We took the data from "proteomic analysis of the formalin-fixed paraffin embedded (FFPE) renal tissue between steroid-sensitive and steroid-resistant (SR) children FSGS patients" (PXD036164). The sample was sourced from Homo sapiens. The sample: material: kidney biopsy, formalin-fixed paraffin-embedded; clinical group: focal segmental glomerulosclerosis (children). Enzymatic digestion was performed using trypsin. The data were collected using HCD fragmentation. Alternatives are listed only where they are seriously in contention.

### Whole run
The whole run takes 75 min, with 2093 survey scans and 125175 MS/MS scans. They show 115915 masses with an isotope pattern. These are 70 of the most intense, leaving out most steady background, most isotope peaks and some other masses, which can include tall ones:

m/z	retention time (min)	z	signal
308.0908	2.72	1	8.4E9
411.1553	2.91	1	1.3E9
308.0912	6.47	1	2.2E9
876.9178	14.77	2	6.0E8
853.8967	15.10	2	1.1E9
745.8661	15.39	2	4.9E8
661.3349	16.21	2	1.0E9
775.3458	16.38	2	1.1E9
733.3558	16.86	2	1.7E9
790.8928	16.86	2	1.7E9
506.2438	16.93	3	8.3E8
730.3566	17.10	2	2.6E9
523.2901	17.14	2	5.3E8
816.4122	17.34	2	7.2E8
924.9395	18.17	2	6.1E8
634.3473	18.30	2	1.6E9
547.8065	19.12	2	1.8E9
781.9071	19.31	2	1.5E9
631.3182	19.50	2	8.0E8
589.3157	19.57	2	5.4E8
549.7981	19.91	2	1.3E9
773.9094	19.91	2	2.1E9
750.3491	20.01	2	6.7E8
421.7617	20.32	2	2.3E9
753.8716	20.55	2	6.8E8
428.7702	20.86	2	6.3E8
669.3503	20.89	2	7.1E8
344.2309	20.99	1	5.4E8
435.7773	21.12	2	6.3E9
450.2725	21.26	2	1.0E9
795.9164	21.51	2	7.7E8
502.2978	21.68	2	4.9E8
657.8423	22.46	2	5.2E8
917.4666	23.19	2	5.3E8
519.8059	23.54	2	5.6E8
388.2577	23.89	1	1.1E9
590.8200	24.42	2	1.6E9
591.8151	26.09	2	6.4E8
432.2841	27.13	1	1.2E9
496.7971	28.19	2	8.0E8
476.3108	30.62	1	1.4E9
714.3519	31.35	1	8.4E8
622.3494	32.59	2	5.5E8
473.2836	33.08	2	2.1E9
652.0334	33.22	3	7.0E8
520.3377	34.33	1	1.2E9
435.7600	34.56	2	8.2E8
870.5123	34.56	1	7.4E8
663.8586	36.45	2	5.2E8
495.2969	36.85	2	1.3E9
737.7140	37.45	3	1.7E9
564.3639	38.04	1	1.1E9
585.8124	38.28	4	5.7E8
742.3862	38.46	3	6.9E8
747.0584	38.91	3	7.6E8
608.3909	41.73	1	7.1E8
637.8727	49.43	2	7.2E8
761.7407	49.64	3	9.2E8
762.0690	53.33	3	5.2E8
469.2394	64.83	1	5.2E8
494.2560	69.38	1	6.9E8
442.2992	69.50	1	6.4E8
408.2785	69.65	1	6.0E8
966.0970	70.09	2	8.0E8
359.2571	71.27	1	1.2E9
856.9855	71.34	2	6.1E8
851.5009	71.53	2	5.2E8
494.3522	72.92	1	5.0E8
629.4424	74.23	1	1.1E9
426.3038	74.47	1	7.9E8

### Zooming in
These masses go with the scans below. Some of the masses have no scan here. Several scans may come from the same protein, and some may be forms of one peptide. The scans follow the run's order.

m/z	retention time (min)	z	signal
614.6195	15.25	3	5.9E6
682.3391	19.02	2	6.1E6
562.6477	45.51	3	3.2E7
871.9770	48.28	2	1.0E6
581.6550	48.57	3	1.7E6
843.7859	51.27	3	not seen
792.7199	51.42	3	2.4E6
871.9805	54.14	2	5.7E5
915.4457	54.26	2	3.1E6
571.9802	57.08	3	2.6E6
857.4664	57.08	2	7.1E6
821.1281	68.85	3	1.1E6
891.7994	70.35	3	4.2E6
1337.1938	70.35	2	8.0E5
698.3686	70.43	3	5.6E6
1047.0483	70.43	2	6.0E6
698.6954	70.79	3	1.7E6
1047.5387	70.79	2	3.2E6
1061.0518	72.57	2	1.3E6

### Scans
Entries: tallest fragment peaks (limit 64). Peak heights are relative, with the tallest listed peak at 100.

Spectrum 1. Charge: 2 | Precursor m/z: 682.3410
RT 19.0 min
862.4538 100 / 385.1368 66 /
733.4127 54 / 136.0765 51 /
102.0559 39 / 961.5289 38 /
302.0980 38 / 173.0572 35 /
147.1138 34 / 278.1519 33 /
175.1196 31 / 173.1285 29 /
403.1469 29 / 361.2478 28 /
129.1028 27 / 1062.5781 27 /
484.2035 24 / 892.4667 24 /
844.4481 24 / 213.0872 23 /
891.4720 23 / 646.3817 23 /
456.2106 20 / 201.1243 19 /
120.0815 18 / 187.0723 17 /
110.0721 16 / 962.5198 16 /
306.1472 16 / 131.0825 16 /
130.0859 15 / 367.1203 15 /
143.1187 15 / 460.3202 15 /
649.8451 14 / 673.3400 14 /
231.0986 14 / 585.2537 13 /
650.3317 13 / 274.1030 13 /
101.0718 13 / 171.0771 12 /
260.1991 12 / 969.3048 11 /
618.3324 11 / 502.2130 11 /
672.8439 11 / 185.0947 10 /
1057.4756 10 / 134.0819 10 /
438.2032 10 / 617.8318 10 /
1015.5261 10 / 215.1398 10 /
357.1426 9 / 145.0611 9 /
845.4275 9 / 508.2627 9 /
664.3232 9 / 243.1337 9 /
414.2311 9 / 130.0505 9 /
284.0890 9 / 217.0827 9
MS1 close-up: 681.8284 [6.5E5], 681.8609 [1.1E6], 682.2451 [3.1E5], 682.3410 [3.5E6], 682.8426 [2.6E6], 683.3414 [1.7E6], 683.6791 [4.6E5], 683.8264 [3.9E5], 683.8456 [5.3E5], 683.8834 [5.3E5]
Peaks accounted for: 102.06 immonium E, 129.10 y1-H2O, 130.09 y1-NH3, 145.06 a2, 147.11 y1, 173.06 b2, 173.13 TV-CO internal, 187.07 GE internal, 201.12 TV internal, 213.09 ET-H2O internal, 215.14 TI internal, 217.08 ES internal, 231.10 ET internal, 260.20 y2, 274.10 a3, 284.09 b3-H2O, 302.10 b3, 361.25 y3, 385.14 b4-H2O, 403.15 b4, 460.32 y4, 484.20 b5-H2O, 502.21 b5, 646.38 y6, 673.34 precursor-H2O^2, 733.41 y7, 844.45 y8-H2O, 845.43 y8-NH3, 862.45 y8, 961.53 y9, 1062.58 y10
Candidate peptides:
1. DGETVESGEVTIK (99%)
Source protein: Sulfite oxidase, mitochondrial (SUOX, P51687)

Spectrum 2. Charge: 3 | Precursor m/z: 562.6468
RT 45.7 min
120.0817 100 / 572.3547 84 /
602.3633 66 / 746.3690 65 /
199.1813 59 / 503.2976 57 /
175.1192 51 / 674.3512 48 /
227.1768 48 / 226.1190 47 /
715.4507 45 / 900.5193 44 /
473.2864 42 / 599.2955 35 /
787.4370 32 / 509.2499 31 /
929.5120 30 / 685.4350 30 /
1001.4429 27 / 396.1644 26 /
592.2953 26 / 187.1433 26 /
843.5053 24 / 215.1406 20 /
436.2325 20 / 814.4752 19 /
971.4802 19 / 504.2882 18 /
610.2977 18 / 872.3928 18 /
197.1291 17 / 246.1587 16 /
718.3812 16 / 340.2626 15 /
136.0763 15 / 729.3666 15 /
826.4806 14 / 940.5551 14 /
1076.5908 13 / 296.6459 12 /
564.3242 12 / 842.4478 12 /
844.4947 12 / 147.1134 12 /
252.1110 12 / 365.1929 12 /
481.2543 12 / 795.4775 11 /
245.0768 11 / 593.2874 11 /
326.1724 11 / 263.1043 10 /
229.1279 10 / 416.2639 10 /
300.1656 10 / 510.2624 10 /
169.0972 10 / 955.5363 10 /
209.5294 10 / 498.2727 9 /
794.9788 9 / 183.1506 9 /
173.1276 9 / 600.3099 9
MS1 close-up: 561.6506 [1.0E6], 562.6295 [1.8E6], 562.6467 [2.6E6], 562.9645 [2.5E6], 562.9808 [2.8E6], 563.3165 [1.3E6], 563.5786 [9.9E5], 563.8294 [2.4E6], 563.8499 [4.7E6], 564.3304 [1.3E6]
Peaks accounted for: 120.08 immonium F, 136.08 immonium Y, 175.12 y1, 229.13 y2-NH3, 246.16 y2, 252.11 b2, 300.17 y3-NH3, 365.19 b3, 416.26 y4, 436.23 b4, 503.30 y5, 599.30 b5, 602.36 y6, 715.45 y7, 746.37 b6, 826.48 y8-NH3, 843.51 y8, 940.56 y9, 971.48 b8
Candidate peptides:
1. HNIAYFPQIVSVAAR (99%)
Source protein: Isochorismatase domain-containing protein 2 (ISOC2, Q96AB3)

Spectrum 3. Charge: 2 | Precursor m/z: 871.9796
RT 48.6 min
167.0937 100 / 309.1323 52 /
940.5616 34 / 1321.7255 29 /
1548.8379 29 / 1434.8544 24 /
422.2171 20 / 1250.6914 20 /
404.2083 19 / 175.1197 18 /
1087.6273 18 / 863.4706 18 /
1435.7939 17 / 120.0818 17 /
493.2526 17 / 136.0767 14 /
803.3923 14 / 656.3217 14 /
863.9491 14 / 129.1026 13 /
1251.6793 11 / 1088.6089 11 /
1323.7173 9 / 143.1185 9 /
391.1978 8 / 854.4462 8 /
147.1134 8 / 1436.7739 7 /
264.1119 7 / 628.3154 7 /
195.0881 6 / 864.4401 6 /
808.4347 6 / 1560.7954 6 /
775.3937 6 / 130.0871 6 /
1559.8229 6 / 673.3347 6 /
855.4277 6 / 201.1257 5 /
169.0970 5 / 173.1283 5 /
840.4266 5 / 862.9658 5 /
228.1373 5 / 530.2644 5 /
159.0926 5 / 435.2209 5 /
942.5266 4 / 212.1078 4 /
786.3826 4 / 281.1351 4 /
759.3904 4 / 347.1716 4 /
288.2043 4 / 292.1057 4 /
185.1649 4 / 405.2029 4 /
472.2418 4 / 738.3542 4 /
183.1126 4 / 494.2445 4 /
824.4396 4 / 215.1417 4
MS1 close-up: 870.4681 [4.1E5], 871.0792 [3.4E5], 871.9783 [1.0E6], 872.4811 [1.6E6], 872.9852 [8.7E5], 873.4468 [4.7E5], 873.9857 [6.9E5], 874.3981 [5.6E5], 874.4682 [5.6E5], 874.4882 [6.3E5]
Against scan 2, the neutral mass is about 57.03 Da heavier. Shared peaks include that scan's y1 and y9. Moved by the same mass: that scan's b2 to 309.13, b3 to 422.22, b4 to 493.25, b5 to 656.32, b6 to 803.39.
Peaks accounted for: 120.08 immonium F, 136.08 immonium Y, 167.09 a1, 175.12 y1, 228.14 NI internal, 281.14 a2, 292.11 b2-NH3, 309.13 b2, 404.21 b3-H2O, 422.22 b3, 493.25 b4, 656.32 b5, 775.39 a6, 803.39 b6, 862.97 precursor-H2O^2, 863.47 precursor-NH3^2, 940.56 y9, 1087.63 y10, 1250.69 y11, 1321.73 y12, 1548.84 y14
Candidate peptides:
1. H[+57.0215]NIAYFPQIVSVAAR (55%)
2. [+57.0215]-HNIAYFPQIVSVAAR (35%)
The doubt is over which residue is modified.
Source protein: Isochorismatase domain-containing protein 2 (ISOC2, Q96AB3)

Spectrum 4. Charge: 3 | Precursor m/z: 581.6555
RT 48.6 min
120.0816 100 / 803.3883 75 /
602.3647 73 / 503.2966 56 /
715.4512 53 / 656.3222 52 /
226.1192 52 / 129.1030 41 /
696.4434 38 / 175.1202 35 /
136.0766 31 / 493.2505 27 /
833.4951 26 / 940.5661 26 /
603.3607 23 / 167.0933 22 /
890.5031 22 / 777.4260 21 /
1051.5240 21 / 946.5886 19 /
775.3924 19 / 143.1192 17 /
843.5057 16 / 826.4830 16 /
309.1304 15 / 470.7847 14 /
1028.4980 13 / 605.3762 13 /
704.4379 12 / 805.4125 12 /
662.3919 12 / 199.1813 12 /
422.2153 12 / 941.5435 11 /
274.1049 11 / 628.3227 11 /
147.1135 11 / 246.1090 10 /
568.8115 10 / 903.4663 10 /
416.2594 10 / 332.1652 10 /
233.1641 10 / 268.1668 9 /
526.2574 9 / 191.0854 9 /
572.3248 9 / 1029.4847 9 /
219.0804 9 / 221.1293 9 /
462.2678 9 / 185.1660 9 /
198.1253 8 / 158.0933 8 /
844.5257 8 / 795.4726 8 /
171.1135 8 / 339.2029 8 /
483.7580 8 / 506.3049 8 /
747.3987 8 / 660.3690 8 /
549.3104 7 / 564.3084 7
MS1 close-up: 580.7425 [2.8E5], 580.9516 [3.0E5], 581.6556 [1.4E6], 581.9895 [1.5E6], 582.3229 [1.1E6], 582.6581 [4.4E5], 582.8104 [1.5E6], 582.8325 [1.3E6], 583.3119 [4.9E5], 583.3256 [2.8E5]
Peaks accounted for: 120.08 immonium F, 136.08 immonium Y, 143.12 VA-CO internal, 158.09 y1-NH3, 167.09 a1, 171.11 VA internal, 175.12 y1, 198.13 PQ-CO internal, 226.12 PQ internal, 309.13 b2, 339.20 PQI internal, 416.26 y4, 422.22 b3, 462.27 y9-NH3^2, 470.78 y9^2, 493.25 b4, 503.30 y5, 602.36 y6, 628.32 a5, 656.32 b5, 715.45 y7, 775.39 a6, 803.39 b6, 826.48 y8-NH3, 843.51 y8, 940.57 y9, 1028.50 b8
Candidate peptides:
1. H[+57.0215]NIAYFPQIVSVAAR (40%)
2. [+57.0215]-HNIAYFPQIVSVAAR (30%)
The doubt is over which residue is modified.
Source protein: Isochorismatase domain-containing protein 2 (ISOC2, Q96AB3), if the peptide is right

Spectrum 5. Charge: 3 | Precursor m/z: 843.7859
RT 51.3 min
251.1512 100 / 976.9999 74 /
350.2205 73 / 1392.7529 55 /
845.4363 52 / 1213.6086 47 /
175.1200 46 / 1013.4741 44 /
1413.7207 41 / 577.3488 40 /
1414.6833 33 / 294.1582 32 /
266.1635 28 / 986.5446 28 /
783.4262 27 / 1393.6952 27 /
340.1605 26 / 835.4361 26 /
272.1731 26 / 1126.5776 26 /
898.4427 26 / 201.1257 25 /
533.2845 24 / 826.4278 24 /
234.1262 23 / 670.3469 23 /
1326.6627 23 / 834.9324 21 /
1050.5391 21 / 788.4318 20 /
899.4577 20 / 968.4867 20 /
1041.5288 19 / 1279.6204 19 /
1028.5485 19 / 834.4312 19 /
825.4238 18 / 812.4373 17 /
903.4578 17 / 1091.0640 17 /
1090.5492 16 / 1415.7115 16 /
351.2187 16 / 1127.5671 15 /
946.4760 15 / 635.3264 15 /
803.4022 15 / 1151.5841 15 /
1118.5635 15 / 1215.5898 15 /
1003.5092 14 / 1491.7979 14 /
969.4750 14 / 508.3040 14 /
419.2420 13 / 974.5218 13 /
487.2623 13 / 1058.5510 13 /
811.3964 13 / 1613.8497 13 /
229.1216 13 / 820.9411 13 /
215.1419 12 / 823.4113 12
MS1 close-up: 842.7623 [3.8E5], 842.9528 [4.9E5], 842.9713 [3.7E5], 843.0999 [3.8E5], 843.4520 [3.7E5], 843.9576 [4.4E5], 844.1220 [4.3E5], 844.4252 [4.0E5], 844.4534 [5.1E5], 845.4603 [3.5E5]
Peaks accounted for: 175.12 y1, 201.13 SL internal, 229.12 LD internal, 251.15 b2, 272.17 y2, 340.16 PGGQ internal, 350.22 b3, 419.24 y3, 533.28 y4, 577.35 b6, 670.35 y5, 783.43 y6, 968.49 y18-NH3^2, 977.00 y18^2, 1003.51 y19-H2O^2, 1013.47 y8, 1090.55 y21^2, 1126.58 y9, 1213.61 y10, 1413.72 y12, 1613.85 y14
Candidate peptides:
1. LHVVGAPGGQSLSLSLDDLHNFPR (99%)
Source protein: Sulfite oxidase, mitochondrial (SUOX, P51687)

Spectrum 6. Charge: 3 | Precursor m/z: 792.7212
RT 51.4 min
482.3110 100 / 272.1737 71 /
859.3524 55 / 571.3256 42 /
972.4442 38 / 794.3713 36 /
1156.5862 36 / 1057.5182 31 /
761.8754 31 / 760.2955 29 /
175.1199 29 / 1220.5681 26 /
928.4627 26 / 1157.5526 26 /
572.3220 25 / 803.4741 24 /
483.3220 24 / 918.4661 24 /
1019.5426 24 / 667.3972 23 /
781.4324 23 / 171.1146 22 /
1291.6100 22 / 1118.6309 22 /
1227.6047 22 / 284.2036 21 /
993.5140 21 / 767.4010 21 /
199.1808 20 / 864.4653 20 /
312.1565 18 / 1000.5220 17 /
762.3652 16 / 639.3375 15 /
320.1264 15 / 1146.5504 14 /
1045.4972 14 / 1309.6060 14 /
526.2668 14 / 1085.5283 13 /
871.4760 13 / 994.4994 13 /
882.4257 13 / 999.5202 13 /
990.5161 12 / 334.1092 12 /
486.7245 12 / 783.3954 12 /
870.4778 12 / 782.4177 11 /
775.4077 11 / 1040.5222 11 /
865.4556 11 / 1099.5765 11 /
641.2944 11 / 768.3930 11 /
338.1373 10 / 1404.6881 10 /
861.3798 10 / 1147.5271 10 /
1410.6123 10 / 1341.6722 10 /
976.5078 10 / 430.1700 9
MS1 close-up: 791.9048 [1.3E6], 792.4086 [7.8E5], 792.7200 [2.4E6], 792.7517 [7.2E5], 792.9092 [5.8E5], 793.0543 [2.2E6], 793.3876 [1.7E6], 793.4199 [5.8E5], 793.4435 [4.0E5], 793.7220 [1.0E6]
Peaks accounted for: 175.12 y1, 272.17 y2, 334.11 b3, 482.31 y4, 639.34 PEAEVL internal, 667.40 y6, 760.30 b7, 781.43 y7, 859.35 b8, 928.46 y8, 972.44 b9, 993.51 y9-CH4SO, 1057.52 y9, 1085.53 b10, 1156.59 y10-CH4SO, 1220.57 y10, 1291.61 y11, 1404.69 y12
Candidate peptides:
1. AM[+15.9949]DPEAEVLLAYEM[+15.9949]NGQPLPR (99%)
Source protein: Sulfite oxidase, mitochondrial (SUOX, P51687)

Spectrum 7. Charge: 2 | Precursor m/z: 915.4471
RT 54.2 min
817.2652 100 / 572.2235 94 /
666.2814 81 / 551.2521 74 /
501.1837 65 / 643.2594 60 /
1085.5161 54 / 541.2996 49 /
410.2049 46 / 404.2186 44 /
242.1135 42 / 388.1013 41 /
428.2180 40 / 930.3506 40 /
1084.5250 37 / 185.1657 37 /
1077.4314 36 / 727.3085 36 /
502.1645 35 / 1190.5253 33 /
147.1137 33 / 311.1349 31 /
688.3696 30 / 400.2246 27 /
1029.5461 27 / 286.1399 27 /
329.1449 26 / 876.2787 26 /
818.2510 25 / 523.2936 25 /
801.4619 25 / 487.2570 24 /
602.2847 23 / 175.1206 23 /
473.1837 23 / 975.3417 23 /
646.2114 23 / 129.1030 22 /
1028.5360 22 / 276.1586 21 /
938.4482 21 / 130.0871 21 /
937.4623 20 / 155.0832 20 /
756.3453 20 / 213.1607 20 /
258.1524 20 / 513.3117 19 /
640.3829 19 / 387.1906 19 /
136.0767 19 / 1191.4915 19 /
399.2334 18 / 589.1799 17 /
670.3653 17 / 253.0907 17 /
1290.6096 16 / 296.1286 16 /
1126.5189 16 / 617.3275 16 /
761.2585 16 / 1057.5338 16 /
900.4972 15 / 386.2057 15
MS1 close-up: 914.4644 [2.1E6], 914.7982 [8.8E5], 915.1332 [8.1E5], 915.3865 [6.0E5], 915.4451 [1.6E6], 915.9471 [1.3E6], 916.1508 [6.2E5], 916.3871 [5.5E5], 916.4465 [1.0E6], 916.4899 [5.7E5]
Peaks accounted for: 129.10 y1-H2O, 130.09 y1-NH3, 147.11 y1, 185.17 a2, 213.16 b2, 242.11 PGS internal, 276.16 y2, 329.14 PGSS internal, 386.21 y3-H2O, 387.19 y3-NH3, 404.22 y3, 428.22 PGSSV internal, 487.26 y4-CH4SO, 523.29 b6-H2O, 541.30 b6, 551.25 y4, 602.28 y5-CH4SO, 640.38 b7, 666.28 y5, 817.27 y6, 930.35 y7, 1077.43 y8, 1126.52 y9-CH4SO, 1190.53 y9
Candidate peptides:
1. VLPGSSVLFLC[+47.9847]DM[+15.9949]QEK (90%)
Source protein: Isochorismatase domain-containing protein 2 (ISOC2, Q96AB3)

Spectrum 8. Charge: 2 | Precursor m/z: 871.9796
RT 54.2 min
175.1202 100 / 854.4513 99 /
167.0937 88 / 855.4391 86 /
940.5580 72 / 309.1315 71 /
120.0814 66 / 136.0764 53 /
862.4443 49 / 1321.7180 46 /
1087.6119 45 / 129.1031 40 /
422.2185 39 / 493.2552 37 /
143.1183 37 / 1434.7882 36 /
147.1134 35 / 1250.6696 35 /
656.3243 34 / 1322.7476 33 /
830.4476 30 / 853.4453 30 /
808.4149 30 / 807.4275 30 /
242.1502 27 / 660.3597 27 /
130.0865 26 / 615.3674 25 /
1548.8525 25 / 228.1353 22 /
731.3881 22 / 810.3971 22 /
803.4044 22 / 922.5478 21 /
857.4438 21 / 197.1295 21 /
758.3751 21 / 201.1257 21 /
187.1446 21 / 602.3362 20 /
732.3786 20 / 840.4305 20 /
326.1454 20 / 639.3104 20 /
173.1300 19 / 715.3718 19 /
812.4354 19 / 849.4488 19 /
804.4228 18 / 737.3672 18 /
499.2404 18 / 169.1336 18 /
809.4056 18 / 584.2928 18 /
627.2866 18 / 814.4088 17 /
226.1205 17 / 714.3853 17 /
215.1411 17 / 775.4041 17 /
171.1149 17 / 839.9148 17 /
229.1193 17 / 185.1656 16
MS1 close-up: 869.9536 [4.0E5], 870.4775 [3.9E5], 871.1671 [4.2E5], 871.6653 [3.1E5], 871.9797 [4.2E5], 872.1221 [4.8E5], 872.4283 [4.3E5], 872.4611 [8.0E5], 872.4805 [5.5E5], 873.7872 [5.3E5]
Against scan 2, this peptide measures about 57.03 Da heavier. The peaks in common include scan 2's y1 and y9. Shifted by that mass: scan 2's b2 to 309.13, b3 to 422.22, b4 to 493.26, b5 to 656.32.
Peaks accounted for: 120.08 immonium F, 136.08 immonium Y, 167.09 a1, 175.12 y1, 242.15 VAA internal, 309.13 b2, 422.22 b3, 493.26 b4, 656.32 b5, 922.55 y9-H2O, 940.56 y9, 1087.61 y10, 1250.67 y11, 1321.72 y12, 1434.79 y13, 1548.85 y14
Candidate peptides:
1. H[+57.0215]NIAYFPQIVSVAAR (60%)
2. [+57.0215]-HNIAYFPQIVSVAAR (30%)
The doubt is over which residue is modified.
Source protein: Isochorismatase domain-containing protein 2 (ISOC2, Q96AB3)

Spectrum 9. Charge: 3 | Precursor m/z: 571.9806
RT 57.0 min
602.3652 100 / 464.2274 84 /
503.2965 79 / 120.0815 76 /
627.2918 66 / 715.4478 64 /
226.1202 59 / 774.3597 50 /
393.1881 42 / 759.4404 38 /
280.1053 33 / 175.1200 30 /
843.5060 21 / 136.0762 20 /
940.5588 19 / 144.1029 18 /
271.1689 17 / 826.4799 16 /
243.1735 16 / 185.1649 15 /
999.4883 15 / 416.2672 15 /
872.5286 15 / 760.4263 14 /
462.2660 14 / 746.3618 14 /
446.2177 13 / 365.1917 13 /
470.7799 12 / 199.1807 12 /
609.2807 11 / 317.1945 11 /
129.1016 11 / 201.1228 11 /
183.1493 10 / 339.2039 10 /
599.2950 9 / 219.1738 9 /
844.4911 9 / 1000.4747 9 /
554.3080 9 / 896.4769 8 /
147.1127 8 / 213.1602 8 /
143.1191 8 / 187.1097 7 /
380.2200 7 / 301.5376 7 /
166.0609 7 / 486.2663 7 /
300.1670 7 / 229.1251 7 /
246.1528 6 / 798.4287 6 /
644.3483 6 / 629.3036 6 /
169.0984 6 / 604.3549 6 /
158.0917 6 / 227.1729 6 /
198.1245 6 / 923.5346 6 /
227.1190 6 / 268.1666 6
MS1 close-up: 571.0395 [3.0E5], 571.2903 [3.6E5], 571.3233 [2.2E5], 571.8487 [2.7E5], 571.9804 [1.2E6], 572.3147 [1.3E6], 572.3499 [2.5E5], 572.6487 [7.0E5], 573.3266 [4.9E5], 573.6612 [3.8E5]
Against scan 2, this peptide measures about 28.00 Da heavier. The peaks in common include scan 2's y1, y4, y5, y6, y7, y8 and y9. Shifted by that mass: that scan's b2 to 280.11, b3 to 393.19, b4 to 464.23, b5 to 627.29, b6 to 774.36.
Peaks accounted for: 120.08 immonium F, 136.08 immonium Y, 158.09 y1-NH3, 166.06 b1, 169.10 VS-H2O internal, 175.12 y1, 185.16 IV-CO internal, 187.11 VS internal, 198.12 PQ-CO internal, 213.16 IV internal, 226.12 PQ internal, 280.11 b2, 300.17 y3-NH3, 317.19 y3, 339.20 PQI internal, 365.19 a3, 393.19 b3, 416.27 y4, 446.22 b4-H2O, 462.27 y9-NH3^2, 464.23 b4, 470.78 y9^2, 486.27 y5-NH3, 503.30 y5, 599.30 a5, 602.37 y6, 609.28 b5-H2O, 627.29 b5, 715.45 y7, 746.36 a6, 774.36 b6, 826.48 y8-NH3, 843.51 y8, 923.53 y9-NH3, 940.56 y9
Candidate peptides:
1. [+27.9949]-HNIAYFPQIVSVAAR (90%)
Source protein: Isochorismatase domain-containing protein 2 (ISOC2, Q96AB3)

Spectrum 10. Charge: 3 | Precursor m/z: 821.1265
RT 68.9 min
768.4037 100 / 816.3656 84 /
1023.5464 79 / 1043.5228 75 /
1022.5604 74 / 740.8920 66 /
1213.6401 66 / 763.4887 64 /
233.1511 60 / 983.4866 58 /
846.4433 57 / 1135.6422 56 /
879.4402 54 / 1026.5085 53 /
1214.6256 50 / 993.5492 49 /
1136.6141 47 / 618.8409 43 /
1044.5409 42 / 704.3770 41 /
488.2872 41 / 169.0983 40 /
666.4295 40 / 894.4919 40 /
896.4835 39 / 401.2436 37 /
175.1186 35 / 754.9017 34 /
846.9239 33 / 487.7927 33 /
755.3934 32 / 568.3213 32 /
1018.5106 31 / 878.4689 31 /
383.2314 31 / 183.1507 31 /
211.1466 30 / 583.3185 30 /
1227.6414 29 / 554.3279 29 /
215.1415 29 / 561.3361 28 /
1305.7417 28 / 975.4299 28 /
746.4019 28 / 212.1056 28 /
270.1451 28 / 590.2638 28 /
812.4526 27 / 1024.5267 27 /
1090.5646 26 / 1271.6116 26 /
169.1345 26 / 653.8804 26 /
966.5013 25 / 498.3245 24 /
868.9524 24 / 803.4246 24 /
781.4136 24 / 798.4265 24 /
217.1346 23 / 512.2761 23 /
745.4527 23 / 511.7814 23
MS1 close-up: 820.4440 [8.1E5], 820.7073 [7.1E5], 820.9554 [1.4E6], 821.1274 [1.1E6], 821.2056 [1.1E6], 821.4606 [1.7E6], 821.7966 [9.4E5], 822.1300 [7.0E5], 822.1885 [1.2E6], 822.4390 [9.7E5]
Peaks accounted for: 498.32 b4, 511.78 b10^2, 568.32 b11^2, 583.32 y5, 666.43 b6, 745.45 b7-H2O, 768.40 y7, 879.44 y8-NH3, 1022.56 b10, 1026.51 y9-NH3, 1043.52 y9, 1135.64 b11, 1213.64 y11, 1305.74 b13
Candidate peptides:
1. LIK[+14.0157]EPAPDSGLLGLFQGQNSLLH (30%)
2. LIKE[+14.0157]PAPDSGLLGLFQGQNSLLH (10%)
The doubt is over which residue is modified.
Source protein: Isochorismatase domain-containing protein 2 (ISOC2, Q96AB3), if the peptide is right

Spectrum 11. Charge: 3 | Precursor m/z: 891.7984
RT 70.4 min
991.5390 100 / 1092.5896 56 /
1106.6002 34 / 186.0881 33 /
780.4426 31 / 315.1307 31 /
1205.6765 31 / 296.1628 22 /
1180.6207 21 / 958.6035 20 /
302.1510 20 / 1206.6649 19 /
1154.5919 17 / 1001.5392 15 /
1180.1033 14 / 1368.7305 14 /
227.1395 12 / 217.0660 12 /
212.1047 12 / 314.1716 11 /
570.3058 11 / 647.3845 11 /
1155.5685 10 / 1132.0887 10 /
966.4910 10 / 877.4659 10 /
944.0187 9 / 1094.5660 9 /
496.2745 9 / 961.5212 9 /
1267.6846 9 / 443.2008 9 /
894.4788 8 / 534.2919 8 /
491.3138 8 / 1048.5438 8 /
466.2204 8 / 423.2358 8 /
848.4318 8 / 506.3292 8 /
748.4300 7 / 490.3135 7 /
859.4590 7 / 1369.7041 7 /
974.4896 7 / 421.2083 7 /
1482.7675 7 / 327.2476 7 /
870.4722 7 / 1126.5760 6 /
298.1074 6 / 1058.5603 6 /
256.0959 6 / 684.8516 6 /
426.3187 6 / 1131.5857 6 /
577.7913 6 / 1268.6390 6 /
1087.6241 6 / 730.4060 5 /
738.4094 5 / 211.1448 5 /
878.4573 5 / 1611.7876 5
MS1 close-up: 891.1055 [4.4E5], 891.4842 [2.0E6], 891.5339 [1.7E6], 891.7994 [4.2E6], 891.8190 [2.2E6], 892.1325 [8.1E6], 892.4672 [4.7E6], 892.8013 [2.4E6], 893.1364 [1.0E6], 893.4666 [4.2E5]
Peaks accounted for: 186.09 b2, 211.14 PI internal, 212.10 PN internal, 298.11 b3-NH3, 315.13 b3, 421.21 EPPP internal, 423.24 y3, 496.27 y8^2, 534.29 PPPEL internal, 570.31 y4, 780.44 y6, 848.43 b8, 877.47 y7-NH3, 894.48 y7, 961.52 y16-NH3^2, 991.54 y8, 1092.59 y9, 1131.59 y19^2, 1132.09 y19^2 iso1, 1180.10 y20^2, 1205.68 y10, 1368.73 y11, 1482.77 y12
Candidate peptides:
1. NAEPPPELLTENYITPNPIFFTR (99%)
Source protein: Sulfite oxidase, mitochondrial (SUOX, P51687)

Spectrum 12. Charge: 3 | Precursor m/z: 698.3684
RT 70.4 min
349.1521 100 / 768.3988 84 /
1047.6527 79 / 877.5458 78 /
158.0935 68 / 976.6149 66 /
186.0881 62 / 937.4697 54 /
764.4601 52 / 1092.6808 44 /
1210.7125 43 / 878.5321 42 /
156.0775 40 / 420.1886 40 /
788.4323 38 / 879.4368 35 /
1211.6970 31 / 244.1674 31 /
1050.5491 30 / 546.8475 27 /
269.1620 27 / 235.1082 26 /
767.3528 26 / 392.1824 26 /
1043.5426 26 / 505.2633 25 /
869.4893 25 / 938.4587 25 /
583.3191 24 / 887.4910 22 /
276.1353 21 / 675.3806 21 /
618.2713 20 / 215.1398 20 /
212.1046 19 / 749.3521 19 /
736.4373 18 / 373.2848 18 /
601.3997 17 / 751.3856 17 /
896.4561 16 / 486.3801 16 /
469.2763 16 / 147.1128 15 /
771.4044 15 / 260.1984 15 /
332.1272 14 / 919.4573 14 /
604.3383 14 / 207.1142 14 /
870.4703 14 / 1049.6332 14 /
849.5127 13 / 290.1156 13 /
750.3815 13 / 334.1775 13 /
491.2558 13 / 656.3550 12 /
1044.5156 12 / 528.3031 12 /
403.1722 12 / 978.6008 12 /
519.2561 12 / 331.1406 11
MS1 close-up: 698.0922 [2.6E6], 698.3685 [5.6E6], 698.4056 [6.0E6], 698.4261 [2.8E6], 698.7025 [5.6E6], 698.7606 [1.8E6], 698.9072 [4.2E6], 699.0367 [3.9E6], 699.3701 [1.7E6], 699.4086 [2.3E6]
Peaks accounted for: 156.08 y1, 269.16 y2, 469.28 y4, 583.32 y5, 749.35 b8-H2O, 750.38 y7-H2O, 751.39 y7-NH3, 767.35 b8, 768.40 y7, 879.44 y8-NH3, 896.46 y8, 919.46 b10-H2O, 937.47 b10, 1043.54 y9, 1050.55 b11
Candidate peptides:
1. EPAPDSGLLGLFQGQNSLLH (90%)
Source protein: Isochorismatase domain-containing protein 2 (ISOC2, Q96AB3)

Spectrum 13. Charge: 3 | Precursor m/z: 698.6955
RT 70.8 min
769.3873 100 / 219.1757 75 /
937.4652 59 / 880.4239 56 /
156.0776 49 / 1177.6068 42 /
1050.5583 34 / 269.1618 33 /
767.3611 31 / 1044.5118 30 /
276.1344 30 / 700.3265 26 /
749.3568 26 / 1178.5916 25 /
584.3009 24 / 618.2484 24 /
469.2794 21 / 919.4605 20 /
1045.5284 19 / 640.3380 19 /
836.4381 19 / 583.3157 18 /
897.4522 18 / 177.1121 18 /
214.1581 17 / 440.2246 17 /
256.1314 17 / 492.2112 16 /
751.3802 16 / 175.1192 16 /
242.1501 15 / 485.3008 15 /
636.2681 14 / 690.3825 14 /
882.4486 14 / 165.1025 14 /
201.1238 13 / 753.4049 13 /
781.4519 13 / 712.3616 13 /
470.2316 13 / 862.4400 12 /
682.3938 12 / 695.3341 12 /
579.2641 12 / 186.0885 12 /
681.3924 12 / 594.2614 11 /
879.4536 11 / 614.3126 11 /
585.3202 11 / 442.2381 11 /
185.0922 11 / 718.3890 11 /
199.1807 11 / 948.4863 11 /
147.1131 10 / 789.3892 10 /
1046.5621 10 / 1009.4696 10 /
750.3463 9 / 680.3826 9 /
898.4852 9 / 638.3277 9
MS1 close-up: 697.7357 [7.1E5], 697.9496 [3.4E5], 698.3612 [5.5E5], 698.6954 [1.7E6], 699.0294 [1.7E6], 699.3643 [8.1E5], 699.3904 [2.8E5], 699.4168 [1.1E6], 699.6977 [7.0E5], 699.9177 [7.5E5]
Relative to scan 12, this peptide measures about 0.98 Da heavier. The peaks in common include that scan's b8, b10, b11, y1, y2 and y4. Shifted by that mass: scan 12's y5 to 584.30, y7 to 769.39, y8 to 897.45, y9 to 1044.51.
Peaks accounted for: 156.08 y1, 186.09 QG internal, 201.12 SL internal, 269.16 y2, 276.13 FQ internal, 440.22 y8-H2O^2, 469.28 y4, 492.21 b5-H2O, 584.30 y5, 636.27 b7-H2O, 695.33 y6-NH3, 712.36 y6, 749.36 b8-H2O, 751.38 y7-H2O, 767.36 b8, 769.39 y7, 862.44 b9-H2O, 897.45 y8, 919.46 b10-H2O, 937.47 b10, 1044.51 y9, 1050.56 b11
Candidate peptides:
1. EPAPDSGLLGLFQGQN[+0.9840]SLLH (85%)
2. EPAPDSGLLGLFQGQ[+0.9840]NSLLH (15%)
The doubt is over which residue is modified.
Source protein: Isochorismatase domain-containing protein 2 (ISOC2, Q96AB3)

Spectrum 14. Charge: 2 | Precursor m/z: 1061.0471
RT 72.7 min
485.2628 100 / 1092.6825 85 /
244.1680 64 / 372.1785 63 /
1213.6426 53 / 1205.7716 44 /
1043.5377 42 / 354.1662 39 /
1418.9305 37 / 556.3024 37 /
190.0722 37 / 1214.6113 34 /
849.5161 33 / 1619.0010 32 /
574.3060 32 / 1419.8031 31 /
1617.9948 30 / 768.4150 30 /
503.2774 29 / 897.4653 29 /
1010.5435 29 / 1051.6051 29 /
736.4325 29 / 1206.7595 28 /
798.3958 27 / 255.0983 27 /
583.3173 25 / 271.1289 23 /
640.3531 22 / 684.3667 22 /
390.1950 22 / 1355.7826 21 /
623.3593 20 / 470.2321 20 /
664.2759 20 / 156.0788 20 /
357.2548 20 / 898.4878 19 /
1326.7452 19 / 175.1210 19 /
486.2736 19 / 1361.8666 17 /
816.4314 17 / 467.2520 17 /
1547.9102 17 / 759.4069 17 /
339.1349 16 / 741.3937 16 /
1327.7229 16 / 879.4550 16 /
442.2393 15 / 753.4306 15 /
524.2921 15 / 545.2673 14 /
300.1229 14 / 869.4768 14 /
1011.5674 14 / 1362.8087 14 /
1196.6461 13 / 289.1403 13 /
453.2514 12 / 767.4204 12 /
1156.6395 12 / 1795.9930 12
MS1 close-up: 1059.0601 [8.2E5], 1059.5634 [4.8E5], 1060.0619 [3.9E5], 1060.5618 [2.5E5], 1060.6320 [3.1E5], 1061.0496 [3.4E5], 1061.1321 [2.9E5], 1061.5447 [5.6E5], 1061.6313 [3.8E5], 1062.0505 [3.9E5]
Peaks accounted for: 156.08 y1, 255.10 b2, 583.32 y5, 664.28 b7-H2O, 768.42 y7, 879.46 y8-NH3, 898.49 y17^2, 1043.54 y9, 1156.64 y10, 1213.64 y11, 1326.75 y12
Candidate peptides:
1. [+27.9949]-EPAPDSGLLGLFQGQNSLLH (40%)
Source protein: Isochorismatase domain-containing protein 2 (ISOC2, Q96AB3), if the peptide is right

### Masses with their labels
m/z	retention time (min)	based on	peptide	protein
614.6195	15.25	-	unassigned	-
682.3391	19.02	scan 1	DGETVESGEVTIK	SUOX
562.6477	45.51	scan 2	HNIAYFPQIVSVAAR	ISOC2
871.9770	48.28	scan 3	H[+57.0215]NIAYFPQIVSVAAR (site uncertain)	ISOC2
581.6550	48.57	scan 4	H[+57.0215]NIAYFPQIVSVAAR (only a guess)	ISOC2, if the peptide is right
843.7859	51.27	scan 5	LHVVGAPGGQSLSLSLDDLHNFPR	SUOX
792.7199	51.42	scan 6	AM[+15.9949]DPEAEVLLAYEM[+15.9949]NGQPLPR	SUOX
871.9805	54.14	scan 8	H[+57.0215]NIAYFPQIVSVAAR (site uncertain)	ISOC2
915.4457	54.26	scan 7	VLPGSSVLFLC[+47.9847]DM[+15.9949]QEK	ISOC2
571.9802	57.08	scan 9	[+27.9949]-HNIAYFPQIVSVAAR	ISOC2
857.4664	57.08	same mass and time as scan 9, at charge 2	[+27.9949]-HNIAYFPQIVSVAAR	ISOC2
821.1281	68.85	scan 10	LIK[+14.0157]EPAPDSGLLGLFQGQNSLLH (only a guess)	ISOC2, if the peptide is right
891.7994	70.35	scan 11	NAEPPPELLTENYITPNPIFFTR	SUOX
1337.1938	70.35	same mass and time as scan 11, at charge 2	NAEPPPELLTENYITPNPIFFTR	SUOX
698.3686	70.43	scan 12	EPAPDSGLLGLFQGQNSLLH	ISOC2
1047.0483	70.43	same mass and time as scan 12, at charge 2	EPAPDSGLLGLFQGQNSLLH	ISOC2
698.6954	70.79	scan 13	EPAPDSGLLGLFQGQN[+0.9840]SLLH (site uncertain)	ISOC2
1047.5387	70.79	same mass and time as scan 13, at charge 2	EPAPDSGLLGLFQGQN[+0.9840]SLLH (site uncertain)	ISOC2
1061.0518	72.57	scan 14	[+27.9949]-EPAPDSGLLGLFQGQNSLLH (only a guess)	ISOC2, if the peptide is right

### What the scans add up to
- Scans 1, 5, 6 and 11: 4 peptides of Sulfite oxidase, mitochondrial (SUOX, P51687). These scans cover residues 195-217, 232-255, 339-359 and 434-446 of its 545 residues.
- Scans 2, 3, 7, 8, 9, 12 and 13: 3 peptides of Isochorismatase domain-containing protein 2 (ISOC2, Q96AB3). These scans cover residues 11-26, 29-43 and 186-205 of its 205 residues. Scans 4, 10 and 14 may belong here too.